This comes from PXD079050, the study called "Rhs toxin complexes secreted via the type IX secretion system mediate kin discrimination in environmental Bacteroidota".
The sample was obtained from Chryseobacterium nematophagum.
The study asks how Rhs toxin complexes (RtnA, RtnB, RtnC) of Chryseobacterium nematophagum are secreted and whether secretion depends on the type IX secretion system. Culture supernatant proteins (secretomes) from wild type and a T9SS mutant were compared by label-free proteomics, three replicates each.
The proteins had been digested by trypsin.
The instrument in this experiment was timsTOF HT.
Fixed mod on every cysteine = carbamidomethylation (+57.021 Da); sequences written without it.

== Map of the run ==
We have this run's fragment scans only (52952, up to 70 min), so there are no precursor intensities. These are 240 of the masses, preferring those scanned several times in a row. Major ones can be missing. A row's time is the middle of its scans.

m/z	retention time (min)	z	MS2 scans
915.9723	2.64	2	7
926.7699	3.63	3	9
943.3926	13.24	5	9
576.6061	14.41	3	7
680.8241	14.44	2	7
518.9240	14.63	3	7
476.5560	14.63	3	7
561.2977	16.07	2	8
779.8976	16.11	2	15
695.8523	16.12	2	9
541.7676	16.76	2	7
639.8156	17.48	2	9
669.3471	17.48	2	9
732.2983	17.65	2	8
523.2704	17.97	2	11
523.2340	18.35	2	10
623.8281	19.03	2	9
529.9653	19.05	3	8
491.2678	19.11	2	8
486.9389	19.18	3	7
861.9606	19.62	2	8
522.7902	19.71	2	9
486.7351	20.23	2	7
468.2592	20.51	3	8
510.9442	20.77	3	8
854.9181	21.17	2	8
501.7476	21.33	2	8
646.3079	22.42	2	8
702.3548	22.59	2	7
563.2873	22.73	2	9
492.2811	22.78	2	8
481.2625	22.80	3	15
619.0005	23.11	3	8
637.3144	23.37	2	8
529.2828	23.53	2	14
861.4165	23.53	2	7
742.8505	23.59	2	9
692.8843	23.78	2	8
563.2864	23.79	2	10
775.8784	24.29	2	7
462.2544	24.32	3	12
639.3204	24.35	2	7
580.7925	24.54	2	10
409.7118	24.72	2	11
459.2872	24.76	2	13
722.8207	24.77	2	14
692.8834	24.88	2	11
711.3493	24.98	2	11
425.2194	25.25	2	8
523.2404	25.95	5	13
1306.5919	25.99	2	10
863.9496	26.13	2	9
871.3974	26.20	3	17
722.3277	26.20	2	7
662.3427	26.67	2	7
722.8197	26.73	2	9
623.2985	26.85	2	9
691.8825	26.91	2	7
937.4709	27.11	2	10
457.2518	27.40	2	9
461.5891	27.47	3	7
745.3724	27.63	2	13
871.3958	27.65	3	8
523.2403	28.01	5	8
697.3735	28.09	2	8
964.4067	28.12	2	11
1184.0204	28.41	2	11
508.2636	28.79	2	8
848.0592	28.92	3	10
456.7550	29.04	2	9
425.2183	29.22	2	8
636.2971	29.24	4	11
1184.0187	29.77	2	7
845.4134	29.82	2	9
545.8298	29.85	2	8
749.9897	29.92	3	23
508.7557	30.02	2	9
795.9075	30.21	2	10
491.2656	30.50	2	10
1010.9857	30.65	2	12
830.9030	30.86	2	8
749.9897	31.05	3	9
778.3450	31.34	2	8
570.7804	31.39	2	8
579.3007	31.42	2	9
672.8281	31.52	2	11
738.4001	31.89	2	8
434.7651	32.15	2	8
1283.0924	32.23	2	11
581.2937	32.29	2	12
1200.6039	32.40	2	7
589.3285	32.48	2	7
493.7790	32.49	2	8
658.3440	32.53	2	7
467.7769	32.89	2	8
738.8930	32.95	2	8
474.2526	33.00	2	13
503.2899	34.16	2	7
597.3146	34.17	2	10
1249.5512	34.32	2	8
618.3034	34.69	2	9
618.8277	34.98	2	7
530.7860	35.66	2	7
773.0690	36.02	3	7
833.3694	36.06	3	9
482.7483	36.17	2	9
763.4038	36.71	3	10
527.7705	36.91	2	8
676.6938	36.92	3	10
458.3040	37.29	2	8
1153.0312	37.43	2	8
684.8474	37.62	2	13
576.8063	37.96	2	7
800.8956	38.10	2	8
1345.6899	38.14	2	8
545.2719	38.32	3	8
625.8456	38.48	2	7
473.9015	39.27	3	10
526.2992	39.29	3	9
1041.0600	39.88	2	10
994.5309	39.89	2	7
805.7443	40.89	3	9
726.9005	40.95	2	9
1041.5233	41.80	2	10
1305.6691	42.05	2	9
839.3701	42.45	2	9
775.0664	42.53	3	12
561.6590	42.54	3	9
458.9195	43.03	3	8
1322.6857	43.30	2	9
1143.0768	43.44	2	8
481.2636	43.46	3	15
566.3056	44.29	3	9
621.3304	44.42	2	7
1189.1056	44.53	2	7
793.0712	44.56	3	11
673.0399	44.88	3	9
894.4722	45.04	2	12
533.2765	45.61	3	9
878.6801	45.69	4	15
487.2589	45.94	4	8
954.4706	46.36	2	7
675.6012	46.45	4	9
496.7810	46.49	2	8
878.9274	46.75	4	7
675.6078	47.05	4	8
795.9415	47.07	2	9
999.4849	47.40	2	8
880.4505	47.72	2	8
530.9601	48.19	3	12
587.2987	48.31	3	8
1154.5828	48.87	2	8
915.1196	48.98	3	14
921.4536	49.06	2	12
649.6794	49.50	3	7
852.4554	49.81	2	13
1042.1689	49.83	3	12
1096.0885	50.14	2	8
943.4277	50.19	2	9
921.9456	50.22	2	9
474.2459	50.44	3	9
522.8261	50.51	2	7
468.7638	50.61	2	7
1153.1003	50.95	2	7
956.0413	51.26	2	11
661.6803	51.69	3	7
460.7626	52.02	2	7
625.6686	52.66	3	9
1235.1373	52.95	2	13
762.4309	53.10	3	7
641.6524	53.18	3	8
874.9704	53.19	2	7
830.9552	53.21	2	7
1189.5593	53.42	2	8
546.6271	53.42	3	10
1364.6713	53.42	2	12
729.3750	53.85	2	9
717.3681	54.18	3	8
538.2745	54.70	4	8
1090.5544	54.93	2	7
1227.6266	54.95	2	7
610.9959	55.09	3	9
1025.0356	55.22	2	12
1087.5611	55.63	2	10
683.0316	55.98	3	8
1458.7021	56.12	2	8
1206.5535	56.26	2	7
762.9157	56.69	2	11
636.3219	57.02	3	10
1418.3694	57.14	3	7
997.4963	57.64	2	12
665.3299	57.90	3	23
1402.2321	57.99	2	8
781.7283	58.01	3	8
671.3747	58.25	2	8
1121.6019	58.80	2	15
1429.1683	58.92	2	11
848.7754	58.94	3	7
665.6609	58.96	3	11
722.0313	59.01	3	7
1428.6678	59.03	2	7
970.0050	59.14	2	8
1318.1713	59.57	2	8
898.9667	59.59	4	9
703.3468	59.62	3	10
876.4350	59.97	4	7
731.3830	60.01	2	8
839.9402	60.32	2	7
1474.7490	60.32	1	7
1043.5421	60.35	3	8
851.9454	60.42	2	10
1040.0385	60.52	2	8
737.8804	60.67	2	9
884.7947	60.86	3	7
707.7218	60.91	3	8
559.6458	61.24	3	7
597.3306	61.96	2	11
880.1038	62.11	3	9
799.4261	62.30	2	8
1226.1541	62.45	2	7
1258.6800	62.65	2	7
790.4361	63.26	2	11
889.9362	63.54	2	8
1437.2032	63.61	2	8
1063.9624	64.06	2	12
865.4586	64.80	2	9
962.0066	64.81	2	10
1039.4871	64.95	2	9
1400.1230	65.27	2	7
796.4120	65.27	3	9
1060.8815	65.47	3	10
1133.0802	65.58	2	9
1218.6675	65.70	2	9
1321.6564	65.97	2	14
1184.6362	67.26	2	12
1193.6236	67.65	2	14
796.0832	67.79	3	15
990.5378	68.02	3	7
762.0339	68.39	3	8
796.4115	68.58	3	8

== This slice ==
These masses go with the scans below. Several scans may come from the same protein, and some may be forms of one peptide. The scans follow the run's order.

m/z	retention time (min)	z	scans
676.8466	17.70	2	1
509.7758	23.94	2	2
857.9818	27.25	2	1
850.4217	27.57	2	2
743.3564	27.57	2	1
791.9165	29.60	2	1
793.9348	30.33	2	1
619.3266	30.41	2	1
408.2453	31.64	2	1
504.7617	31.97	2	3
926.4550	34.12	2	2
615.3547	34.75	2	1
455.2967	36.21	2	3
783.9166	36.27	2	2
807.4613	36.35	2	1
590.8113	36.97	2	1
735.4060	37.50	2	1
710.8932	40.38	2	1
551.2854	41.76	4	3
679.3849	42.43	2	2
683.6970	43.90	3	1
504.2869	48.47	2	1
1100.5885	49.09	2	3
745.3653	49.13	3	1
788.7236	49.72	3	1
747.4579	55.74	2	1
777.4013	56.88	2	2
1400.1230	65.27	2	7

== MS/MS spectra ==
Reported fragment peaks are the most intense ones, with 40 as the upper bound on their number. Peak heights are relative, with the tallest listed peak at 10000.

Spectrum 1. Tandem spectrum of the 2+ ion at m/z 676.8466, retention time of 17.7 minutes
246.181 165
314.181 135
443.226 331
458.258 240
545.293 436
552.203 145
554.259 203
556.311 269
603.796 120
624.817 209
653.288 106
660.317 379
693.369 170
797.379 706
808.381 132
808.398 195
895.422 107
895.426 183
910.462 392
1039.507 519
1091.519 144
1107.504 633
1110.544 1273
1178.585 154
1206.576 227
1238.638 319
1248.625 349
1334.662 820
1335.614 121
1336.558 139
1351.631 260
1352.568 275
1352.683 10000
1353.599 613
Peptide: NKAEIHDSPDVK
How sure: 0.99
Identified fragments:
246.181 165 [y2+]
314.181 135 [b3+]
443.226 331 [b4+]
458.258 240 [y4+]
545.293 436 [y5+]
552.203 145 [none]
554.259 203 [b10++]
556.311 269 [b5+]
603.796 120 [b11++]
624.817 209 [none]
653.288 106 [none]
660.317 379 [y6+]
693.369 170 [b6+]
797.379 706 [y7+]
808.381 132 [none]
808.398 195 [b7+]
895.422 107 [none]
895.426 183 [b8+]
910.462 392 [y8+]
1039.507 519 [y9+]
1091.519 144 [none]
1107.504 633 [b10+]
1110.544 1273 [y10+]
1178.585 154 [a11+]
1206.576 227 [b11+]
1238.638 319 [y11+]
1248.625 349 [none]
1334.662 820 [none]
1335.614 121 [none]
1336.558 139 [none]
1351.631 260 [none]
1352.568 275 [none]
1352.683 10000 [precursor+]
1353.599 613 [none]

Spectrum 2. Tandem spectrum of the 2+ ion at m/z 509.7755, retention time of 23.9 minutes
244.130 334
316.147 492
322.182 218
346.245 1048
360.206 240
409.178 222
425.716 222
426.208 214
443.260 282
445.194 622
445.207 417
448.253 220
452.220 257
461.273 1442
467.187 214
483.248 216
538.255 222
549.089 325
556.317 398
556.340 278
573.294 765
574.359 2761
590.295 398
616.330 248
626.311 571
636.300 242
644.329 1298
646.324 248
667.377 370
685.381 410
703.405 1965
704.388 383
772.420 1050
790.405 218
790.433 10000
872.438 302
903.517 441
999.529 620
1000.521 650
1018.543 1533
Peptide: DLSEIDKAK
How sure: 0.99
Identified fragments:
244.130 334 [internal-DK]
316.147 492 [none]
322.182 218 [none]
346.245 1048 [y3+]
360.206 240 [none]
409.178 222 [none]
425.716 222 [none]
426.208 214 [none]
443.260 282 [y4-H2O+]
445.194 622 [b4+]
445.207 417 [none]
448.253 220 [none]
452.220 257 [none]
461.273 1442 [y4+]
467.187 214 [none]
483.248 216 [none]
538.255 222 [none]
549.089 325 [none]
556.317 398 [none]
556.340 278 [none]
573.294 765 [none]
574.359 2761 [y5+]
590.295 398 [none]
616.330 248 [none]
626.311 571 [none]
636.300 242 [none]
644.329 1298 [none]
646.324 248 [none]
667.377 370 [none]
685.381 410 [none]
703.405 1965 [y6+]
704.388 383 [none]
772.420 1050 [y7-H2O+]
790.405 218 [none]
790.433 10000 [y7+]
872.438 302 [b8+]
903.517 441 [y8+]
999.529 620 [none]
1000.521 650 [none]
1018.543 1533 [precursor+]

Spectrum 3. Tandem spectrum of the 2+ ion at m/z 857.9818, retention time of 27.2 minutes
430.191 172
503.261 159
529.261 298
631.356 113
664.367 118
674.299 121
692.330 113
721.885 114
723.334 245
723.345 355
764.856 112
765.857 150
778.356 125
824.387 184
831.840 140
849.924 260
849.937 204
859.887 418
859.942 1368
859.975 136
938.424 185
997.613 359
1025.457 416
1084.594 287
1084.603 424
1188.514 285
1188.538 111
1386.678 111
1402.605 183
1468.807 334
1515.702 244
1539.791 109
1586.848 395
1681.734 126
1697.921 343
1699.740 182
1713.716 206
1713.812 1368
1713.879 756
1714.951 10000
Peptide: FVANAKPEVVEVERK
How sure: 0.60
Identified fragments:
430.191 172 [none]
503.261 159 [b5+]
529.261 298 [none]
631.356 113 [b6+]
664.367 118 [none]
674.299 121 [none]
692.330 113 [none]
721.885 114 [none]
723.334 245 [none]
723.345 355 [none]
764.856 112 [none]
765.857 150 [none]
778.356 125 [none]
824.387 184 [none]
831.840 140 [none]
849.924 260 [none]
849.937 204 [none]
859.887 418 [none]
859.942 1368 [none]
859.975 136 [none]
938.424 185 [none]
997.613 359 [none]
1025.457 416 [none]
1084.594 287 [none]
1084.603 424 [y9+]
1188.514 285 [none]
1188.538 111 [none]
1386.678 111 [none]
1402.605 183 [none]
1468.807 334 [y13+]
1515.702 244 [none]
1539.791 109 [none]
1586.848 395 [none]
1681.734 126 [none]
1697.921 343 [none]
1699.740 182 [none]
1713.716 206 [none]
1713.812 1368 [none]
1713.879 756 [none]
1714.951 10000 [precursor+]
Likely interfering peptide: NSIDVYSNTPM(ox)TGSSK [z=2] - b4+ 430.19 | b5+ 529.26 | y7+ 723.33 | y8+ 824.39 | y9+ 938.42 | y10+ 1025.46 | y11+ 1188.51 | y14+ 1515.70

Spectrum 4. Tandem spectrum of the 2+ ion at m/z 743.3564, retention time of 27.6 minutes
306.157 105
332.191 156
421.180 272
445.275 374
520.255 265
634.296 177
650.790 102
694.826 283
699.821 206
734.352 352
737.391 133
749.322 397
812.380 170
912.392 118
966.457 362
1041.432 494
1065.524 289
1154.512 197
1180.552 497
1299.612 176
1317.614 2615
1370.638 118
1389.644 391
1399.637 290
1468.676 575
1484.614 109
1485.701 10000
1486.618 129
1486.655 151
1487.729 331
Peptide: PAHDVNDYEIGQK
How sure: 0.99
Identified fragments:
306.157 105 [b3+]
332.191 156 [y3+]
421.180 272 [b4+]
445.275 374 [y4+]
520.255 265 [b5+]
634.296 177 [b6+]
650.790 102 [y11-NH3++]
694.826 283 [y12++]
699.821 206 [none]
734.352 352 [precursor-H2O++]
737.391 133 [y6+]
749.322 397 [b7+]
812.380 170 [none]
912.392 118 [b8+]
966.457 362 [y8+]
1041.432 494 [b9+]
1065.524 289 [y9+]
1154.512 197 [b10+]
1180.552 497 [y10+]
1299.612 176 [y11-H2O+]
1317.614 2615 [y11+]
1370.638 118 [y12-H2O+]
1389.644 391 [none]
1399.637 290 [none]
1468.676 575 [none]
1484.614 109 [none]
1485.701 10000 [precursor+]
1486.618 129 [none]
1486.655 151 [none]
1487.729 331 [none]

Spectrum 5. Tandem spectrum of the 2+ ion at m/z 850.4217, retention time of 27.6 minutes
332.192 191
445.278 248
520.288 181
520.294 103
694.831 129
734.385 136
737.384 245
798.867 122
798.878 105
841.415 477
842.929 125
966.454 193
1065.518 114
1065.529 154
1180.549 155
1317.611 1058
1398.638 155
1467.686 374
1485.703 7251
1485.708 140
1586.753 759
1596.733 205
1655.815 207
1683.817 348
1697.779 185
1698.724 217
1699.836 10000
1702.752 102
Compared with scan 4, this peptide measures about 214.13 Da heavier. Shared peaks include scan 4's y3+, y4+, y6+, y8+, y9+, y10+, y11+ and y12++. Shifted by that mass: scan 4's b3+ to 520.29 (b5+ here), b5+ to 734.39 (b7+ here).
Peptide: ITPAHDVNDYEIGQK
How sure: 0.99
Identified fragments:
332.192 191 [y3+]
445.278 248 [y4+]
520.288 181 [b5+]
520.294 103 [none]
694.831 129 [y12++]
734.385 136 [b7+]
737.384 245 [y6+]
798.867 122 [none]
798.878 105 [none]
841.415 477 [precursor-H2O++]
842.929 125 [none]
966.454 193 [y8+]
1065.518 114 [y9+]
1065.529 154 [none]
1180.549 155 [y10+]
1317.611 1058 [y11+]
1398.638 155 [none]
1467.686 374 [y13-H2O+]
1485.703 7251 [y13+]
1485.708 140 [none]
1586.753 759 [y14+]
1596.733 205 [none]
1655.815 207 [none]
1683.817 348 [none]
1697.779 185 [none]
1698.724 217 [none]
1699.836 10000 [precursor+]
1702.752 102 [none]

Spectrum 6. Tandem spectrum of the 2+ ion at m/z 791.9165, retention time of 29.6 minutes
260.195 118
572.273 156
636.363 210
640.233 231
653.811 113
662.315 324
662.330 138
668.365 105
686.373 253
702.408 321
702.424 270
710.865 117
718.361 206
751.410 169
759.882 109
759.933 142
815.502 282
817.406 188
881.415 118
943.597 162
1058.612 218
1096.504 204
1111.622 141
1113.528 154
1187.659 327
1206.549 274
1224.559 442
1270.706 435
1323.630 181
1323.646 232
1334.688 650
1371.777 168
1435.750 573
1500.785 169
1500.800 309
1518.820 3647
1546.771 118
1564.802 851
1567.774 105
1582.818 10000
Peptide: FTM(ox)EDKLSQQVIK
How sure: 0.99
Identified fragments:
260.195 118 [y2+]
572.273 156 [none]
636.363 210 [none]
640.233 231 [b5+]
653.811 113 [b11-NH3++]
662.315 324 [b11++]
662.330 138 [none]
668.365 105 [none]
686.373 253 [none]
702.408 321 [y6+]
702.424 270 [none]
710.865 117 [none]
718.361 206 [none]
751.410 169 [none]
759.882 109 [none]
759.933 142 [none]
815.502 282 [y7+]
817.406 188 [b7-CH4SO+]
881.415 118 [b7+]
943.597 162 [y8+]
1058.612 218 [y9+]
1096.504 204 [b9+]
1111.622 141 [none]
1113.528 154 [none]
1187.659 327 [y10+]
1206.549 274 [b10-H2O+]
1224.559 442 [b10+]
1270.706 435 [y11-CH4SO+]
1323.630 181 [b11+]
1323.646 232 [none]
1334.688 650 [y11+]
1371.777 168 [none]
1435.750 573 [y12+]
1500.785 169 [none]
1500.800 309 [none]
1518.820 3647 [none]
1546.771 118 [none]
1564.802 851 [none]
1567.774 105 [none]
1582.818 10000 [precursor+]

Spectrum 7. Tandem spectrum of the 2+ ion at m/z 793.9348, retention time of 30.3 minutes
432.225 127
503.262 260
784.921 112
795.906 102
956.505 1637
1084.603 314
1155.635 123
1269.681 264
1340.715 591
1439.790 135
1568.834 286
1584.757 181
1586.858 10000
Peptide: FVANAKPEVVEVER
How sure: 0.90
Identified fragments:
432.225 127 [b4+]
503.262 260 [b5+]
784.921 112 [precursor-H2O++]
795.906 102 [none]
956.505 1637 [none]
1084.603 314 [y9+]
1155.635 123 [y10+]
1269.681 264 [y11+]
1340.715 591 [y12+]
1439.790 135 [y13+]
1568.834 286 [none]
1584.757 181 [none]
1586.858 10000 [precursor+]

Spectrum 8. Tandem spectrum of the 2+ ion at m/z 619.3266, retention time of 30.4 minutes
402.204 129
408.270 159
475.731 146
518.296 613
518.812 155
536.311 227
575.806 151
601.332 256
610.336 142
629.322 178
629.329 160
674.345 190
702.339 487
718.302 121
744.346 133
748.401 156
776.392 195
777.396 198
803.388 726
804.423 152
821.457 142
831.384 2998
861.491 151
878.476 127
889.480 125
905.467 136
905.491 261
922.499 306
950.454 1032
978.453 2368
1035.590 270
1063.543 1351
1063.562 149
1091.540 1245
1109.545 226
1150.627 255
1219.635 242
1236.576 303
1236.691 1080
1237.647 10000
Peptide: SDITREEFLK
How sure: 0.99
Identified fragments:
402.204 129 [none]
408.270 159 [none]
475.731 146 [none]
518.296 613 [y8++]
518.812 155 [none]
536.311 227 [y4+]
575.806 151 [y9++]
601.332 256 [none]
610.336 142 [none]
629.322 178 [none]
629.329 160 [none]
674.345 190 [a6+]
702.339 487 [b6+]
718.302 121 [none]
744.346 133 [none]
748.401 156 [none]
776.392 195 [none]
777.396 198 [none]
803.388 726 [a7+]
804.423 152 [y6-NH3+]
821.457 142 [y6+]
831.384 2998 [b7+]
861.491 151 [none]
878.476 127 [none]
889.480 125 [none]
905.467 136 [y7-NH3+]
905.491 261 [none]
922.499 306 [y7+]
950.454 1032 [a8+]
978.453 2368 [b8+]
1035.590 270 [y8+]
1063.543 1351 [a9+]
1063.562 149 [none]
1091.540 1245 [b9+]
1109.545 226 [none]
1150.627 255 [y9+]
1219.635 242 [none]
1236.576 303 [none]
1236.691 1080 [none]
1237.647 10000 [precursor+]

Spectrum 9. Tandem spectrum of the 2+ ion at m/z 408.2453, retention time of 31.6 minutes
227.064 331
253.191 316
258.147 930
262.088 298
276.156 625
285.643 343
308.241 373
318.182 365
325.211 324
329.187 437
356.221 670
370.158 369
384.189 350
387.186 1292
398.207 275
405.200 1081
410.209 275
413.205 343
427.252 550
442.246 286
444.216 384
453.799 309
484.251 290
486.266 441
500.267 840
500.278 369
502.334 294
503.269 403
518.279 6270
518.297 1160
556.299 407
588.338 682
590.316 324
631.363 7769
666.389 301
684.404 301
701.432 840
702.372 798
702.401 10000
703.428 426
Peptide: IAILEEK
How sure: 0.90
Identified fragments:
227.064 331 [none]
253.191 316 [none]
258.147 930 [y2-H2O+]
262.088 298 [none]
276.156 625 [y2+]
285.643 343 [none]
308.241 373 [none]
318.182 365 [none]
325.211 324 [none]
329.187 437 [none]
356.221 670 [none]
370.158 369 [none]
384.189 350 [none]
387.186 1292 [y3-H2O+]
398.207 275 [none]
405.200 1081 [y3+]
410.209 275 [none]
413.205 343 [none]
427.252 550 [internal-AILE]
442.246 286 [none]
444.216 384 [none]
453.799 309 [none]
484.251 290 [none]
486.266 441 [none]
500.267 840 [y4-H2O+]
500.278 369 [none]
502.334 294 [none]
503.269 403 [none]
518.279 6270 [y4+]
518.297 1160 [none]
556.299 407 [none]
588.338 682 [none]
590.316 324 [none]
631.363 7769 [y5+]
666.389 301 [none]
684.404 301 [none]
701.432 840 [none]
702.372 798 [none]
702.401 10000 [y6+]
703.428 426 [none]

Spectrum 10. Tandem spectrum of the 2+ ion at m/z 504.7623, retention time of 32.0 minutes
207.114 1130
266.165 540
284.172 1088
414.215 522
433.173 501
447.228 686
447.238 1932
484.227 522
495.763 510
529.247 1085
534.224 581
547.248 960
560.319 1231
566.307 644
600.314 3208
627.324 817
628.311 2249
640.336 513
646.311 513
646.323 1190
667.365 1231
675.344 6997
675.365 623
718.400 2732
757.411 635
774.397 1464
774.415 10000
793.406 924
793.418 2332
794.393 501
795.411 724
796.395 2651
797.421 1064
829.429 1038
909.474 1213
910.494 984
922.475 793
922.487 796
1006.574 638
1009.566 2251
Peptide: SFVDLYHK
How sure: 0.99
Identified fragments:
207.114 1130 [a2+]
266.165 540 [none]
284.172 1088 [y2+]
414.215 522 [internal-LYH]
433.173 501 [none]
447.228 686 [none]
447.238 1932 [y3+]
484.227 522 [none]
495.763 510 [none]
529.247 1085 [none]
534.224 581 [none]
547.248 960 [none]
560.319 1231 [y4+]
566.307 644 [none]
600.314 3208 [none]
627.324 817 [none]
628.311 2249 [none]
640.336 513 [none]
646.311 513 [none]
646.323 1190 [none]
667.365 1231 [none]
675.344 6997 [y5+]
675.365 623 [none]
718.400 2732 [none]
757.411 635 [none]
774.397 1464 [none]
774.415 10000 [y6+]
793.406 924 [none]
793.418 2332 [none]
794.393 501 [none]
795.411 724 [none]
796.395 2651 [none]
797.421 1064 [none]
829.429 1038 [none]
909.474 1213 [none]
910.494 984 [none]
922.475 793 [none]
922.487 796 [none]
1006.574 638 [none]
1009.566 2251 [none]

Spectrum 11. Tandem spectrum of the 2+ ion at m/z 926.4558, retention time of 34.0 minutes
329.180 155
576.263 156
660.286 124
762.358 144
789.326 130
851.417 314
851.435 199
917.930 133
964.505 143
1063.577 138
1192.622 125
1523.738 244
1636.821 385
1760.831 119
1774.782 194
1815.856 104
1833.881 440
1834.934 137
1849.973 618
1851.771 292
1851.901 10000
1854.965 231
Peptide: TNISDEEVIFKEQN(deam)GK
How sure: 0.65
Close rivals: TNISDEEVIFKEQ(deam)NGK, 0.20
Identified fragments, taking the likeliest candidate:
329.180 155 [b3+]
576.263 156 [y5+]
660.286 124 [b6+]
762.358 144 [y13++]
789.326 130 [b7+]
851.417 314 [y7+]
851.435 199 [none]
917.930 133 [precursor-NH3++]
964.505 143 [y8+]
1063.577 138 [y9+]
1192.622 125 [y10+]
1523.738 244 [y13+]
1636.821 385 [y14+]
1760.831 119 [none]
1774.782 194 [none]
1815.856 104 [none]
1833.881 440 [none]
1834.934 137 [none]
1849.973 618 [none]
1851.771 292 [none]
1851.901 10000 [precursor+]
1854.965 231 [none]

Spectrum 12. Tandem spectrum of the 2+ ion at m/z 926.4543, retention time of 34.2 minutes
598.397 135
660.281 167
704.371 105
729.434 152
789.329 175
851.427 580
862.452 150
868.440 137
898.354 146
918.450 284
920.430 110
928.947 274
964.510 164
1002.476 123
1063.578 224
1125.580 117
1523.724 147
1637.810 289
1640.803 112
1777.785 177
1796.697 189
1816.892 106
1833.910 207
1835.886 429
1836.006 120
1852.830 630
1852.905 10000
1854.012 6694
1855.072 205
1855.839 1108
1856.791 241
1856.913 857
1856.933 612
Peptide: TNISDEEVIFKEQN(deam)GK
How sure: 0.40
Close rivals: TNISDEEVIFKEQ(deam)NGK, 0.15
Identified fragments, taking the likeliest candidate:
598.397 135 [none]
660.281 167 [b6+]
704.371 105 [none]
729.434 152 [none]
789.329 175 [b7+]
851.427 580 [y7+]
862.452 150 [none]
868.440 137 [none]
898.354 146 [none]
918.450 284 [none]
920.430 110 [none]
928.947 274 [none]
964.510 164 [y8+]
1002.476 123 [none]
1063.578 224 [y9+]
1125.580 117 [none]
1523.724 147 [y13+]
1637.810 289 [none]
1640.803 112 [none]
1777.785 177 [none]
1796.697 189 [none]
1816.892 106 [none]
1833.910 207 [none]
1835.886 429 [none]
1836.006 120 [none]
1852.830 630 [none]
1852.905 10000 [none]
1854.012 6694 [none]
1855.072 205 [none]
1855.839 1108 [none]
1856.791 241 [none]
1856.913 857 [none]
1856.933 612 [none]

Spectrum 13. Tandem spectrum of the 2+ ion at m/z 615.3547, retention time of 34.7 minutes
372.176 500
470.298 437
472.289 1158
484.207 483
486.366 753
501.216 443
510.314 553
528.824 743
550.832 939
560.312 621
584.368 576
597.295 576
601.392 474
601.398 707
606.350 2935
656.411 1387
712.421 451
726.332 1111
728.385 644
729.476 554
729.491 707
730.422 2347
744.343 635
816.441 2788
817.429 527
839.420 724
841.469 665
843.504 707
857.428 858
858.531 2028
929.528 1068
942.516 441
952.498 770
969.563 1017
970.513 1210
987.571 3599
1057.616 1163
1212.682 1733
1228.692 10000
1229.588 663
Peptide: ELEEKDLLLK
How sure: 0.99
Identified fragments:
372.176 500 [b3+]
470.298 437 [internal-KDLL]
472.289 1158 [none]
484.207 483 [none]
486.366 753 [y4+]
501.216 443 [b4+]
510.314 553 [none]
528.824 743 [none]
550.832 939 [y9++]
560.312 621 [none]
584.368 576 [y5-NH3+]
597.295 576 [none]
601.392 474 [y5+]
601.398 707 [none]
606.350 2935 [precursor-H2O++]
656.411 1387 [none]
712.421 451 [none]
726.332 1111 [b6-H2O+]
728.385 644 [none]
729.476 554 [none]
729.491 707 [y6+]
730.422 2347 [none]
744.343 635 [b6+]
816.441 2788 [none]
817.429 527 [none]
839.420 724 [b7-H2O+]
841.469 665 [none]
843.504 707 [none]
857.428 858 [b7+]
858.531 2028 [y7+]
929.528 1068 [none]
942.516 441 [a8+]
952.498 770 [b8-H2O+]
969.563 1017 [y8-H2O+]
970.513 1210 [b8+]
987.571 3599 [y8+]
1057.616 1163 [none]
1212.682 1733 [none]
1228.692 10000 [none]
1229.588 663 [none]

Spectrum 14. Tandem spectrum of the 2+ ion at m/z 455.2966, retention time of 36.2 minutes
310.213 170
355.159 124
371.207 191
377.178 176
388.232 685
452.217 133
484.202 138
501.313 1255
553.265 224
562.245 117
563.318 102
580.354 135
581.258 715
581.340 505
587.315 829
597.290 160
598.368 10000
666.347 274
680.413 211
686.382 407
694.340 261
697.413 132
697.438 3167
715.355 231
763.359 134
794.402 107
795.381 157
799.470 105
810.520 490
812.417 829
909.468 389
Peptide: VIVPIVNR
How sure: 0.99
Identified fragments:
310.213 170 [internal-IVP]
355.159 124 [none]
371.207 191 [y3-NH3+]
377.178 176 [none]
388.232 685 [y3+]
452.217 133 [none]
484.202 138 [none]
501.313 1255 [y4+]
553.265 224 [none]
562.245 117 [none]
563.318 102 [none]
580.354 135 [none]
581.258 715 [none]
581.340 505 [y5-NH3+]
587.315 829 [none]
597.290 160 [none]
598.368 10000 [y5+]
666.347 274 [none]
680.413 211 [y6-NH3+]
686.382 407 [none]
694.340 261 [none]
697.413 132 [none]
697.438 3167 [y6+]
715.355 231 [none]
763.359 134 [none]
794.402 107 [none]
795.381 157 [none]
799.470 105 [none]
810.520 490 [y7+]
812.417 829 [none]
909.468 389 [none]

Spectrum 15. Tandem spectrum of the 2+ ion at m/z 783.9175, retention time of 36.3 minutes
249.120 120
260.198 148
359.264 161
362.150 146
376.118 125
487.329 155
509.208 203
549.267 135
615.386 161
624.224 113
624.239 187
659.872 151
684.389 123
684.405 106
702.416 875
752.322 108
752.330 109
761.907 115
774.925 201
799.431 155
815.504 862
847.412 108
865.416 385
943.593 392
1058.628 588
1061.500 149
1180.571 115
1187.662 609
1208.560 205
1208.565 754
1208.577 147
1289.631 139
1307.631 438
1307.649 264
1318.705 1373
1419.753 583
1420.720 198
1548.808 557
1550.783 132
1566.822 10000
Compared with scan 6, the neutral mass is about 16.00 Da lighter. The peaks in common include scan 6's y2+, y6+, y7+, y8+, y9+ and y10+. Moved by the same mass: that scan's b5+ to 624.24, b7+ to 865.42, b10+ to 1208.56, b11+ to 1307.63, y11+ to 1318.71.
Peptide: FTMEDKLSQQVIK
How sure: 0.99
Identified fragments:
249.120 120 [b2+]
260.198 148 [y2+]
359.264 161 [y3+]
362.150 146 [b3-H2O+]
376.118 125 [internal-MED]
487.329 155 [y4+]
509.208 203 [b4+]
549.267 135 [none]
615.386 161 [y5+]
624.224 113 [none]
624.239 187 [b5+]
659.872 151 [none]
684.389 123 [none]
684.405 106 [y6-H2O+]
702.416 875 [y6+]
752.322 108 [none]
752.330 109 [b6+]
761.907 115 [none]
774.925 201 [none]
799.431 155 [none]
815.504 862 [y7+]
847.412 108 [b7-H2O+]
865.416 385 [b7+]
943.593 392 [y8+]
1058.628 588 [y9+]
1061.500 149 [none]
1180.571 115 [a10+]
1187.662 609 [y10+]
1208.560 205 [b10+]
1208.565 754 [none]
1208.577 147 [none]
1289.631 139 [b11-H2O+]
1307.631 438 [b11+]
1307.649 264 [none]
1318.705 1373 [y11+]
1419.753 583 [y12+]
1420.720 198 [b12+]
1548.808 557 [none]
1550.783 132 [none]
1566.822 10000 [precursor+]

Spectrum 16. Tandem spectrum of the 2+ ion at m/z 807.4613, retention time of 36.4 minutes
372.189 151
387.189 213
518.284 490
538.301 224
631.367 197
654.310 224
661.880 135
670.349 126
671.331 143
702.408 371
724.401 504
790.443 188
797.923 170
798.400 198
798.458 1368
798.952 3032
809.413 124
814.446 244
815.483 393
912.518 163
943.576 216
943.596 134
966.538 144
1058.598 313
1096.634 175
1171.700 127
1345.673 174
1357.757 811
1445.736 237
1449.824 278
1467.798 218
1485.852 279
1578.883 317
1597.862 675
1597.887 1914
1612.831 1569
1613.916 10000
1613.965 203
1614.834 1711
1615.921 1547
Compared with scan 9, this peptide measures about 798.43 Da heavier. Recurring here: scan 9's y4+, y5+ and y6+.
Peptide: QKDALDKIAILEEK
How sure: 0.99
Identified fragments:
372.189 151 [b3+]
387.189 213 [y3-H2O+]
518.284 490 [y4+]
538.301 224 [b5-H2O+]
631.367 197 [y5+]
654.310 224 [b6-NH3+]
661.880 135 [none]
670.349 126 [none]
671.331 143 [b6+]
702.408 371 [y6+]
724.401 504 [none]
790.443 188 [none]
797.923 170 [none]
798.400 198 [none]
798.458 1368 [precursor-H2O++]
798.952 3032 [precursor-NH3++]
809.413 124 [none]
814.446 244 [none]
815.483 393 [y7+]
912.518 163 [b8+]
943.576 216 [y8+]
943.596 134 [none]
966.538 144 [b9-NH3+]
1058.598 313 [y9+]
1096.634 175 [b10+]
1171.700 127 [y10+]
1345.673 174 [none]
1357.757 811 [y12+]
1445.736 237 [none]
1449.824 278 [none]
1467.798 218 [b13+]
1485.852 279 [y13+]
1578.883 317 [none]
1597.862 675 [none]
1597.887 1914 [none]
1612.831 1569 [none]
1613.916 10000 [precursor+]
1613.965 203 [none]
1614.834 1711 [none]
1615.921 1547 [none]

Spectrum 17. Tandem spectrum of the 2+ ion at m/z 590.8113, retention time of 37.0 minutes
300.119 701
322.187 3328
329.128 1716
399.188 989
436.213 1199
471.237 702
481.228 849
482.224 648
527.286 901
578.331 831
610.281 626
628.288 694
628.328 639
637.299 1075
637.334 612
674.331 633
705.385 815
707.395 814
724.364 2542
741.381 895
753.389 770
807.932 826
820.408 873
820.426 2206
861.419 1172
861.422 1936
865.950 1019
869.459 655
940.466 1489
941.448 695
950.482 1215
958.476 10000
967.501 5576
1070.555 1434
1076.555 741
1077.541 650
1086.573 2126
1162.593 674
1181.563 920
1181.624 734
Peptide: NVFNQNAVFK
How sure: 0.90
Identified fragments:
300.119 701 [none]
322.187 3328 [none]
329.128 1716 [none]
399.188 989 [none]
436.213 1199 [none]
471.237 702 [none]
481.228 849 [none]
482.224 648 [none]
527.286 901 [none]
578.331 831 [y5+]
610.281 626 [none]
628.288 694 [none]
628.328 639 [none]
637.299 1075 [none]
637.334 612 [none]
674.331 633 [none]
705.385 815 [none]
707.395 814 [none]
724.364 2542 [none]
741.381 895 [none]
753.389 770 [none]
807.932 826 [none]
820.408 873 [none]
820.426 2206 [y7+]
861.419 1172 [none]
861.422 1936 [none]
865.950 1019 [none]
869.459 655 [none]
940.466 1489 [none]
941.448 695 [none]
950.482 1215 [y8-NH3+]
958.476 10000 [none]
967.501 5576 [y8+]
1070.555 1434 [none]
1076.555 741 [none]
1077.541 650 [none]
1086.573 2126 [none]
1162.593 674 [none]
1181.563 920 [none]
1181.624 734 [none]

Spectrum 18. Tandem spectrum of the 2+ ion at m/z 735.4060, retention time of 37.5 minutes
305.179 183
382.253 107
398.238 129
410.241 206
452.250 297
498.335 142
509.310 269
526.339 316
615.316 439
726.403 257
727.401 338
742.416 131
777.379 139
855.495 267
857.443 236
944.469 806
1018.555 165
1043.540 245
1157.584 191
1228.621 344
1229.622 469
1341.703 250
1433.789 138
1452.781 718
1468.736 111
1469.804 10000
Peptide: KLANVSEIYFGTK
How sure: 0.99
Identified fragments:
305.179 183 [y3+]
382.253 107 [none]
398.238 129 [internal-LANV]
410.241 206 [b4-NH3+]
452.250 297 [y4+]
498.335 142 [none]
509.310 269 [b5-NH3+]
526.339 316 [b5+]
615.316 439 [y5+]
726.403 257 [precursor-H2O++]
727.401 338 [none]
742.416 131 [b7+]
777.379 139 [none]
855.495 267 [b8+]
857.443 236 [y7+]
944.469 806 [y8+]
1018.555 165 [b9+]
1043.540 245 [y9+]
1157.584 191 [y10+]
1228.621 344 [y11+]
1229.622 469 [y11+ isotope]
1341.703 250 [y12+]
1433.789 138 [none]
1452.781 718 [none]
1468.736 111 [none]
1469.804 10000 [precursor+]

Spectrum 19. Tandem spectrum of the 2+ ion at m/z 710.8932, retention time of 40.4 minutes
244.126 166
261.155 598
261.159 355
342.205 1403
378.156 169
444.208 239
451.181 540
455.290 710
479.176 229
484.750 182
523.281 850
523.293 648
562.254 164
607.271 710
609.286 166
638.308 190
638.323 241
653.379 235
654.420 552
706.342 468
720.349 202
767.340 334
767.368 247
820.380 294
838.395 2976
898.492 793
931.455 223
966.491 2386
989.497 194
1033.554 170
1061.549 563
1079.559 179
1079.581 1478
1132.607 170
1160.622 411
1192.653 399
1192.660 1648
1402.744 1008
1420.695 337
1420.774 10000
Peptide: DLLLKAEDYVNK
How sure: 0.99
Identified fragments:
244.126 166 [y2-NH3+]
261.155 598 [y2+]
261.159 355 [none]
342.205 1403 [b3+]
378.156 169 [none]
444.208 239 [internal-KAED]
451.181 540 [none]
455.290 710 [b4+]
479.176 229 [internal-AEDY]
484.750 182 [none]
523.281 850 [none]
523.293 648 [y4+]
562.254 164 [none]
607.271 710 [none]
609.286 166 [none]
638.308 190 [y5+]
638.323 241 [none]
653.379 235 [y11++]
654.420 552 [b6+]
706.342 468 [none]
720.349 202 [none]
767.340 334 [none]
767.368 247 [y6+]
820.380 294 [y7-H2O+]
838.395 2976 [y7+]
898.492 793 [b8+]
931.455 223 [none]
966.491 2386 [y8+]
989.497 194 [none]
1033.554 170 [a9+]
1061.549 563 [b9+]
1079.559 179 [none]
1079.581 1478 [y9+]
1132.607 170 [none]
1160.622 411 [b10+]
1192.653 399 [none]
1192.660 1648 [y10+]
1402.744 1008 [none]
1420.695 337 [none]
1420.774 10000 [precursor+]

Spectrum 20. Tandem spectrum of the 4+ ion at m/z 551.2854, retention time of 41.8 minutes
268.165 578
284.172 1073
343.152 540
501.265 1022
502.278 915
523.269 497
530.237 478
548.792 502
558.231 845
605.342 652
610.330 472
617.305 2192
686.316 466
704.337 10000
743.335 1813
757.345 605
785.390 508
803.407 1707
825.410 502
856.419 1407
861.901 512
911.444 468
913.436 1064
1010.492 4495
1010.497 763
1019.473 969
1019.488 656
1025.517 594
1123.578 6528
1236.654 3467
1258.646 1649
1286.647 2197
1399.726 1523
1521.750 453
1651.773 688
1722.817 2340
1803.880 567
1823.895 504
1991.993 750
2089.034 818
Peptide: unidentified

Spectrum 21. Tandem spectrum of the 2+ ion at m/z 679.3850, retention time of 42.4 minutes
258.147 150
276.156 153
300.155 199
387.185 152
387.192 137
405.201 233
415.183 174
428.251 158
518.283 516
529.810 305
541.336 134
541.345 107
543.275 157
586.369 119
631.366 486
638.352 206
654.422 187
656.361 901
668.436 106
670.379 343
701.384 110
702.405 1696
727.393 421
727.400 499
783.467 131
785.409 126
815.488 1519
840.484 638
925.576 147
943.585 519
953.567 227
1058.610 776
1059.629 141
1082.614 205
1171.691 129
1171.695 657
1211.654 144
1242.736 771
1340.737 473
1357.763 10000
Compared with scan 16, the neutral mass is about 256.15 Da lighter. Recurring here: scan 16's y4+, y5+, y6+, y7+, y8+, y9+ and y10+. Moved by the same mass: that scan's b6+ to 415.18 (b4+ here), b8+ to 656.36 (b6+ here), b10+ to 840.48 (b8+ here), b13+ to 1211.65 (b11+ here).
Peptide: DALDKIAILEEK
How sure: 0.99
Identified fragments:
258.147 150 [y2-H2O+]
276.156 153 [y2+]
300.155 199 [b3+]
387.185 152 [y3-H2O+]
387.192 137 [none]
405.201 233 [y3+]
415.183 174 [b4+]
428.251 158 [internal-ALDK]
518.283 516 [y4+]
529.810 305 [y9++]
541.336 134 [none]
541.345 107 [none]
543.275 157 [b5+]
586.369 119 [none]
631.366 486 [y5+]
638.352 206 [b6-H2O+]
654.422 187 [none]
656.361 901 [b6+]
668.436 106 [none]
670.379 343 [precursor-H2O++]
701.384 110 [none]
702.405 1696 [y6+]
727.393 421 [none]
727.400 499 [b7+]
783.467 131 [none]
785.409 126 [none]
815.488 1519 [y7+]
840.484 638 [b8+]
925.576 147 [y8-H2O+]
943.585 519 [y8+]
953.567 227 [b9+]
1058.610 776 [y9+]
1059.629 141 [none]
1082.614 205 [b10+]
1171.691 129 [y10+]
1171.695 657 [none]
1211.654 144 [b11+]
1242.736 771 [y11+]
1340.737 473 [none]
1357.763 10000 [precursor+]

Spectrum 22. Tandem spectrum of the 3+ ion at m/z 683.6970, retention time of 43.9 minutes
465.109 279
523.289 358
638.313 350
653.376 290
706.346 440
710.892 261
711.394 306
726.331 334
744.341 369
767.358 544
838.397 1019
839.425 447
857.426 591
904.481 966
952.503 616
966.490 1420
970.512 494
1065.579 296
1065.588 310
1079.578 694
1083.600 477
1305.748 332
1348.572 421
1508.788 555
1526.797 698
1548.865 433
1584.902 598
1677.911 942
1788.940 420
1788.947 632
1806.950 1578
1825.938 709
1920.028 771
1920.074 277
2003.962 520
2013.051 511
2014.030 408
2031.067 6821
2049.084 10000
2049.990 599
Against scan 19, the neutral mass is about 628.30 Da heavier. Recurring here: scan 19's y4+, y5+, y6+, y7+, y8+, y9+ and y11++. Shifted by that mass: scan 19's b3+ to 970.51 (b8+ here), b4+ to 1083.60 (b9+ here), b8+ to 1526.80 (b13+ here), b10+ to 1788.94 (b15+ here).
Peptide: ELEEKDLLLKAEDYVNK
How sure: 0.99
Identified fragments:
465.109 279 [none]
523.289 358 [y4+]
638.313 350 [y5+]
653.376 290 [y11++]
706.346 440 [none]
710.892 261 [y12++]
711.394 306 [y12++ isotope]
726.331 334 [b6-H2O+]
744.341 369 [b6+]
767.358 544 [y6+]
838.397 1019 [y7+]
839.425 447 [none]
857.426 591 [b7+]
904.481 966 [none]
952.503 616 [b8-H2O+]
966.490 1420 [y8+]
970.512 494 [b8+]
1065.579 296 [b9-H2O+]
1065.588 310 [none]
1079.578 694 [y9+]
1083.600 477 [b9+]
1305.748 332 [y11+]
1348.572 421 [none]
1508.788 555 [b13-H2O+]
1526.797 698 [b13+]
1548.865 433 [y13+]
1584.902 598 [none]
1677.911 942 [y14+]
1788.940 420 [b15+]
1788.947 632 [none]
1806.950 1578 [y15+]
1825.938 709 [none]
1920.028 771 [y16+]
1920.074 277 [none]
2003.962 520 [none]
2013.051 511 [none]
2014.030 408 [none]
2031.067 6821 [none]
2049.084 10000 [precursor+]
2049.990 599 [none]

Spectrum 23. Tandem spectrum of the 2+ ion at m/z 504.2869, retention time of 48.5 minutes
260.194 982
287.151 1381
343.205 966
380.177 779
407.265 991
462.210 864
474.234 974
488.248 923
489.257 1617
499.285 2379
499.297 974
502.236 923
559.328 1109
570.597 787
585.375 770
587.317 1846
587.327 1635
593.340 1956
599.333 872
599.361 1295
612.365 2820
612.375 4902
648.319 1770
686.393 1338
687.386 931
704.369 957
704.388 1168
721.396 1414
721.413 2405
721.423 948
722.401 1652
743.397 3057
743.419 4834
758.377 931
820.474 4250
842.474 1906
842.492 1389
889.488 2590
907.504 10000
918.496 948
Peptide: VSVQWFLK with an M+1 precursor
How sure: 0.65
Identified fragments:
260.194 982 [y2+]
287.151 1381 [none]
343.205 966 [none]
380.177 779 [none]
407.265 991 [y3+]
462.210 864 [internal-QWF]
474.234 974 [none]
488.248 923 [none]
489.257 1617 [none]
499.285 2379 [none]
499.297 974 [none]
502.236 923 [none]
559.328 1109 [none]
570.597 787 [none]
585.375 770 [none]
587.317 1846 [none]
587.327 1635 [none]
593.340 1956 [y4+]
599.333 872 [none]
599.361 1295 [none]
612.365 2820 [none]
612.375 4902 [none]
648.319 1770 [none]
686.393 1338 [none]
687.386 931 [none]
704.369 957 [y5-NH3+]
704.388 1168 [none]
721.396 1414 [y5+]
721.413 2405 [none]
721.423 948 [none]
722.401 1652 [y5+ isotope]
743.397 3057 [none]
743.419 4834 [none]
758.377 931 [none]
820.474 4250 [y6+]
842.474 1906 [none]
842.492 1389 [none]
889.488 2590 [y7-H2O+]
907.504 10000 [y7+]
918.496 948 [none]

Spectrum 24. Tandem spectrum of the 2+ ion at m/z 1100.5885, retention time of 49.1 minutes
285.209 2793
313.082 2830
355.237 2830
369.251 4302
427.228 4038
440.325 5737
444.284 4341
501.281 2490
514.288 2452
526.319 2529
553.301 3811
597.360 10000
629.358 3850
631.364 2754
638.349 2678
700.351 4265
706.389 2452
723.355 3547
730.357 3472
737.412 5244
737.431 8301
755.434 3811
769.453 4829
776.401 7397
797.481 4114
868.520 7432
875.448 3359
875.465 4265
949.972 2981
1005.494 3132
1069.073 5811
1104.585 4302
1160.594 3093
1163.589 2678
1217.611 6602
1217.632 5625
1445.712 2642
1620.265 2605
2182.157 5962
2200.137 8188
Peptide: LVAAIESALDGGEVVM(ox)GQTPVK
How sure: 0.90
Identified fragments:
285.209 2793 [none]
313.082 2830 [none]
355.237 2830 [b4+]
369.251 4302 [none]
427.228 4038 [none]
440.325 5737 [none]
444.284 4341 [y4+]
501.281 2490 [none]
514.288 2452 [none]
526.319 2529 [none]
553.301 3811 [none]
597.360 10000 [b6+]
629.358 3850 [y6+]
631.364 2754 [none]
638.349 2678 [none]
700.351 4265 [none]
706.389 2452 [none]
723.355 3547 [y14++]
730.357 3472 [none]
737.412 5244 [b8-H2O+]
737.431 8301 [none]
755.434 3811 [b8+]
769.453 4829 [none]
776.401 7397 [y7+]
797.481 4114 [none]
868.520 7432 [b9+]
875.448 3359 [none]
875.465 4265 [y8+]
949.972 2981 [y19-H2O++]
1005.494 3132 [none]
1069.073 5811 [none]
1104.585 4302 [none]
1160.594 3093 [y11+]
1163.589 2678 [none]
1217.611 6602 [y12+]
1217.632 5625 [none]
1445.712 2642 [y14+]
1620.265 2605 [none]
2182.157 5962 [none]
2200.137 8188 [precursor+]

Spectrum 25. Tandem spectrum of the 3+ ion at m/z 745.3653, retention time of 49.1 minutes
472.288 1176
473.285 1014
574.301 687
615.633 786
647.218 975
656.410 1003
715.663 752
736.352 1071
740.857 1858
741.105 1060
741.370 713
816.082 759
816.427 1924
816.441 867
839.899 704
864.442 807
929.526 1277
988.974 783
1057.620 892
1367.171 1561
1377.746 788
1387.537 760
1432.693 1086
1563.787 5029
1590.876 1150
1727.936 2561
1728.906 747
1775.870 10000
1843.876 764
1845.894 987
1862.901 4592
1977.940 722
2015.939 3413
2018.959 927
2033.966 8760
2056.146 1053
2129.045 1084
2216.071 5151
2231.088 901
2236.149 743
Peptide: SLGNSPDPLELMDKYGADGVR
How sure: 0.90
Identified fragments:
472.288 1176 [none]
473.285 1014 [none]
574.301 687 [y6+]
615.633 786 [none]
647.218 975 [none]
656.410 1003 [none]
715.663 752 [none]
736.352 1071 [none]
740.857 1858 [b14-NH3++]
741.105 1060 [none]
741.370 713 [none]
816.082 759 [none]
816.427 1924 [none]
816.441 867 [none]
839.899 704 [none]
864.442 807 [none]
929.526 1277 [none]
988.974 783 [y18++]
1057.620 892 [none]
1367.171 1561 [none]
1377.746 788 [none]
1387.537 760 [none]
1432.693 1086 [none]
1563.787 5029 [y14+]
1590.876 1150 [none]
1727.936 2561 [none]
1728.906 747 [none]
1775.870 10000 [y16+]
1843.876 764 [none]
1845.894 987 [none]
1862.901 4592 [y17+]
1977.940 722 [none]
2015.939 3413 [y19-H2O+]
2018.959 927 [none]
2033.966 8760 [y19+]
2056.146 1053 [none]
2129.045 1084 [y20-H2O+]
2216.071 5151 [none]
2231.088 901 [none]
2236.149 743 [none]

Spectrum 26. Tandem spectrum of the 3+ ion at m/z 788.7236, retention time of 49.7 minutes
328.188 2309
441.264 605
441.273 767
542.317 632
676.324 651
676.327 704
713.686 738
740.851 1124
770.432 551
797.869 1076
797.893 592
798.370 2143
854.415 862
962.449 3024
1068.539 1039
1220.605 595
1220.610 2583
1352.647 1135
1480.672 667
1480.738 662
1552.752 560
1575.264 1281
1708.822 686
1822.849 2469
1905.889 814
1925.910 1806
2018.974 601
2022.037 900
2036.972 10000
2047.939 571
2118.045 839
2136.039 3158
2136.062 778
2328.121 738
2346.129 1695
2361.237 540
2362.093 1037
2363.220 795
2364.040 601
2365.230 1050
Peptide: DLVLTDLNEMPNLHEAAESPR
How sure: 0.90
Identified fragments:
328.188 2309 [b3+]
441.264 605 [none]
441.273 767 [b4+]
542.317 632 [b5+]
676.324 651 [y12++]
676.327 704 [none]
713.686 738 [none]
740.851 1124 [y13++]
770.432 551 [b7+]
797.869 1076 [y14++]
797.893 592 [none]
798.370 2143 [none]
854.415 862 [y15++]
962.449 3024 [y17++]
1068.539 1039 [y19++]
1220.605 595 [y11+]
1220.610 2583 [none]
1352.647 1135 [none]
1480.672 667 [y13+]
1480.738 662 [none]
1552.752 560 [none]
1575.264 1281 [none]
1708.822 686 [none]
1822.849 2469 [y16+]
1905.889 814 [y17-H2O+]
1925.910 1806 [none]
2018.974 601 [y18-H2O+]
2022.037 900 [none]
2036.972 10000 [y18+]
2047.939 571 [none]
2118.045 839 [y19-H2O+]
2136.039 3158 [y19+]
2136.062 778 [none]
2328.121 738 [none]
2346.129 1695 [none]
2361.237 540 [none]
2362.093 1037 [none]
2363.220 795 [none]
2364.040 601 [none]
2365.230 1050 [none]

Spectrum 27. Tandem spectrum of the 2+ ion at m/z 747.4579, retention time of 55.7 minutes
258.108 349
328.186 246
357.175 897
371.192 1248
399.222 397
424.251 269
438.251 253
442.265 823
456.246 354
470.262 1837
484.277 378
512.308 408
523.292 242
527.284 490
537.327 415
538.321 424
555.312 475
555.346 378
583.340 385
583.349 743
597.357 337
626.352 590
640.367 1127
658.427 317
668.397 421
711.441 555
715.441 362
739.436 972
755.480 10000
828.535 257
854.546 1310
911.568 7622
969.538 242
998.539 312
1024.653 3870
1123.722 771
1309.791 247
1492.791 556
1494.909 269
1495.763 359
Peptide: LAADVLGVPSVIIAR
How sure: 0.99
Identified fragments:
258.108 349 [internal-AAD]
328.186 246 [internal-DVL]
357.175 897 [internal-AADV]
371.192 1248 [b4+]
399.222 397 [internal-ADVL]
424.251 269 [none]
438.251 253 [none]
442.265 823 [a5+]
456.246 354 [none]
470.262 1837 [b5+]
484.277 378 [none]
512.308 408 [none]
523.292 242 [none]
527.284 490 [none]
537.327 415 [none]
538.321 424 [none]
555.312 475 [none]
555.346 378 [none]
583.340 385 [none]
583.349 743 [b6+]
597.357 337 [none]
626.352 590 [none]
640.367 1127 [b7+]
658.427 317 [y6+]
668.397 421 [none]
711.441 555 [a8+]
715.441 362 [none]
739.436 972 [b8+]
755.480 10000 [y7+]
828.535 257 [none]
854.546 1310 [y8+]
911.568 7622 [y9+]
969.538 242 [none]
998.539 312 [none]
1024.653 3870 [y10+]
1123.722 771 [y11+]
1309.791 247 [y13+]
1492.791 556 [none]
1494.909 269 [none]
1495.763 359 [none]

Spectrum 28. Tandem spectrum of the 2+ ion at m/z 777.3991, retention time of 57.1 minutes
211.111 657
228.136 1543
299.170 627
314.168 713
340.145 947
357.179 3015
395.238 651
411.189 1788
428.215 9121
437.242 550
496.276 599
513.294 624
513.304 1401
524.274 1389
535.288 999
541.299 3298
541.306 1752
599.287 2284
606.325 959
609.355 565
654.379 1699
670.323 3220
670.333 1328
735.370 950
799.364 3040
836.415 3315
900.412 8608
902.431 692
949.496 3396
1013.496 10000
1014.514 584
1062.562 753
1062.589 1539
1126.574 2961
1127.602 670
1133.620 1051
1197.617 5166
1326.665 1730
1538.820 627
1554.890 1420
Peptide: NLEAILTEAGM(ox)TFK
How sure: 0.99
Identified fragments:
211.111 657 [b2-NH3+]
228.136 1543 [b2+]
299.170 627 [none]
314.168 713 [internal-LEA]
340.145 947 [b3-NH3+]
357.179 3015 [b3+]
395.238 651 [none]
411.189 1788 [b4-NH3+]
428.215 9121 [b4+]
437.242 550 [none]
496.276 599 [none]
513.294 624 [none]
513.304 1401 [a5+]
524.274 1389 [b5-NH3+]
535.288 999 [y5-CH4SO+]
541.299 3298 [b5+]
541.306 1752 [none]
599.287 2284 [y5+]
606.325 959 [y6-CH4SO+]
609.355 565 [none]
654.379 1699 [b6+]
670.323 3220 [y6+]
670.333 1328 [none]
735.370 950 [y7-CH4SO+]
799.364 3040 [y7+]
836.415 3315 [y8-CH4SO+]
900.412 8608 [y8+]
902.431 692 [none]
949.496 3396 [y9-CH4SO+]
1013.496 10000 [y9+]
1014.514 584 [none]
1062.562 753 [none]
1062.589 1539 [y10-CH4SO+]
1126.574 2961 [y10+]
1127.602 670 [none]
1133.620 1051 [y11-CH4SO+]
1197.617 5166 [y11+]
1326.665 1730 [y12+]
1538.820 627 [none]
1554.890 1420 [none]

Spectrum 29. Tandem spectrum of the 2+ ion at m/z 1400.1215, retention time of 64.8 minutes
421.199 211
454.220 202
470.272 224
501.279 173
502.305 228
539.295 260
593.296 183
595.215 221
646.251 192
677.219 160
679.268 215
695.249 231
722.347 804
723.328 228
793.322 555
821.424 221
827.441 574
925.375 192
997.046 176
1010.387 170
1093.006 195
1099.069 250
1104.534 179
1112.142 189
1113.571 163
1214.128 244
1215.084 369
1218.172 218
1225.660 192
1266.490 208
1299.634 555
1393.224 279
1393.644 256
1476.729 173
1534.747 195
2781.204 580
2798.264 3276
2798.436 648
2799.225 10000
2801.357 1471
Peptide: NMDDFAVMNDIYASYLDVESYPAR
How sure: 0.90
Identified fragments:
421.199 211 [none]
454.220 202 [none]
470.272 224 [none]
501.279 173 [none]
502.305 228 [none]
539.295 260 [none]
593.296 183 [y5+]
595.215 221 [none]
646.251 192 [none]
677.219 160 [b6-NH3+]
679.268 215 [none]
695.249 231 [none]
722.347 804 [y6+]
723.328 228 [none]
793.322 555 [b7+]
821.424 221 [y7+]
827.441 574 [none]
925.375 192 [none]
997.046 176 [none]
1010.387 170 [none]
1093.006 195 [none]
1099.069 250 [none]
1104.534 179 [none]
1112.142 189 [none]
1113.571 163 [none]
1214.128 244 [none]
1215.084 369 [none]
1218.172 218 [none]
1225.660 192 [none]
1266.490 208 [b11+]
1299.634 555 [y11+]
1393.224 279 [none]
1393.644 256 [none]
1476.729 173 [none]
1534.747 195 [none]
2781.204 580 [none]
2798.264 3276 [none]
2798.436 648 [none]
2799.225 10000 [precursor+]
2801.357 1471 [none]

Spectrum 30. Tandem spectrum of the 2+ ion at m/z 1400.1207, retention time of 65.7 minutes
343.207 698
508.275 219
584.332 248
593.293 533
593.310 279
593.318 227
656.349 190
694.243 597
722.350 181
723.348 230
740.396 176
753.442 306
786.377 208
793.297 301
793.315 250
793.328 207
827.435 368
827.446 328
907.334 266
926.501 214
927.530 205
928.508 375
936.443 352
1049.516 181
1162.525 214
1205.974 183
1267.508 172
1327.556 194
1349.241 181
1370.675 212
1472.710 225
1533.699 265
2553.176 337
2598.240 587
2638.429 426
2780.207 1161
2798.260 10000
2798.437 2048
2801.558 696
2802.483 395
The same precursor as scan 29. Shared peaks include scan 29's b7+, y5+ and y6+.
Peptide: NMDDFAVMNDIYASYLDVESYPAR
How sure: 0.90
Identified fragments:
343.207 698 [y3+]
508.275 219 [none]
584.332 248 [none]
593.293 533 [none]
593.310 279 [y5+]
593.318 227 [none]
656.349 190 [none]
694.243 597 [b6+]
722.350 181 [y6+]
723.348 230 [none]
740.396 176 [none]
753.442 306 [none]
786.377 208 [none]
793.297 301 [none]
793.315 250 [b7+]
793.328 207 [none]
827.435 368 [none]
827.446 328 [none]
907.334 266 [b8-NH3+]
926.501 214 [none]
927.530 205 [none]
928.508 375 [none]
936.443 352 [y8+]
1049.516 181 [y9+]
1162.525 214 [none]
1205.974 183 [none]
1267.508 172 [none]
1327.556 194 [none]
1349.241 181 [none]
1370.675 212 [y12+]
1472.710 225 [none]
1533.699 265 [y13+]
2553.176 337 [none]
2598.240 587 [none]
2638.429 426 [none]
2780.207 1161 [none]
2798.260 10000 [none]
2798.437 2048 [none]
2801.558 696 [none]
2802.483 395 [none]

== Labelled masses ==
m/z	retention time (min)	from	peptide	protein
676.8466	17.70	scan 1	NKAEIHDSPDVK	Uncharacterized protein (A0A3M7LB99)
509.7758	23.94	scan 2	DLSEIDKAK	Uncharacterized protein (A0A3M7LB99)
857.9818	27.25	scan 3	FVANAKPEVVEVERK (uncertain)	valS, if the peptide is right
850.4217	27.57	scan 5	ITPAHDVNDYEIGQK	valS
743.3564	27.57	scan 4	PAHDVNDYEIGQK	valS
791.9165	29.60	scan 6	FTM(ox)EDKLSQQVIK	valS
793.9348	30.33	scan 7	FVANAKPEVVEVER	valS
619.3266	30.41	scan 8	SDITREEFLK	valS
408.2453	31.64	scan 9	IAILEEK	valS
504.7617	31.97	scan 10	SFVDLYHK	valS
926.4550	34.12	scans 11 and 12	TNISDEEVIFKEQN(deam)GK (site uncertain)	valS
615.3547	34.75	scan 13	ELEEKDLLLK	valS
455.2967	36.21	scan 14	VIVPIVNR	valS
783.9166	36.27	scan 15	FTMEDKLSQQVIK	valS
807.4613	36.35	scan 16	QKDALDKIAILEEK	valS
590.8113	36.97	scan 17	NVFNQNAVFK	Uncharacterized protein (A0A3M7LB99)
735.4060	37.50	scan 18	KLANVSEIYFGTK	valS
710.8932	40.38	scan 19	DLLLKAEDYVNK	valS
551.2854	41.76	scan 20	unlabelled	-
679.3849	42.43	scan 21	DALDKIAILEEK	valS
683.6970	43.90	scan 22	ELEEKDLLLKAEDYVNK	valS
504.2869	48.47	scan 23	VSVQWFLK with an M+1 precursor (uncertain)	valS, if the peptide is right
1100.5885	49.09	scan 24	LVAAIESALDGGEVVM(ox)GQTPVK	Uncharacterized protein (A0A3M7LAC8)
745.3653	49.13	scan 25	SLGNSPDPLELMDKYGADGVR	valS
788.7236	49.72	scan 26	DLVLTDLNEMPNLHEAAESPR	Uncharacterized protein (A0A3M7LAC8)
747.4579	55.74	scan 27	LAADVLGVPSVIIAR	Isocitrate lyase (A0A3M7TG07)
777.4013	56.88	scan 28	NLEAILTEAGM(ox)TFK	RidA family protein (A0A3M7TCN2)
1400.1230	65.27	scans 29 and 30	NMDDFAVMNDIYASYLDVESYPAR	RidA family protein (A0A3M7TCN2)

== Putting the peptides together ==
- Scans 1, 2 and 17: 3 peptides of Uncharacterized protein (D1631_09590, A0A3M7LB99). These scans cover residues 53-71 and 96-107 of its 121 residues.
- Scans 4, 5, 6, 7, 8, 9, 10, 11, 13, 14, 15, 16, 18, 19, 21, 22 and 25: 16 peptides of Valine--tRNA ligase (valS, A0A3M7L923). These scans cover residues 103-112, 143-163, 181-196, 244-251, 272-286, 323-339, 538-558, 771-783, 838-851 and 854-867 of its 871 residues. Scans 3, 12 and 23 may belong here too.
- Scans 24 and 26: 2 peptides of Uncharacterized protein (D1632_15580, A0A3M7LAC8). These scans cover residues 7-27 and 89-110 of its 136 residues.
- Scans 28, 29 and 30: 2 peptides of RidA family protein (D1631_01585, A0A3M7TCN2). These scans cover residues 56-69 and 80-103 of its 126 residues.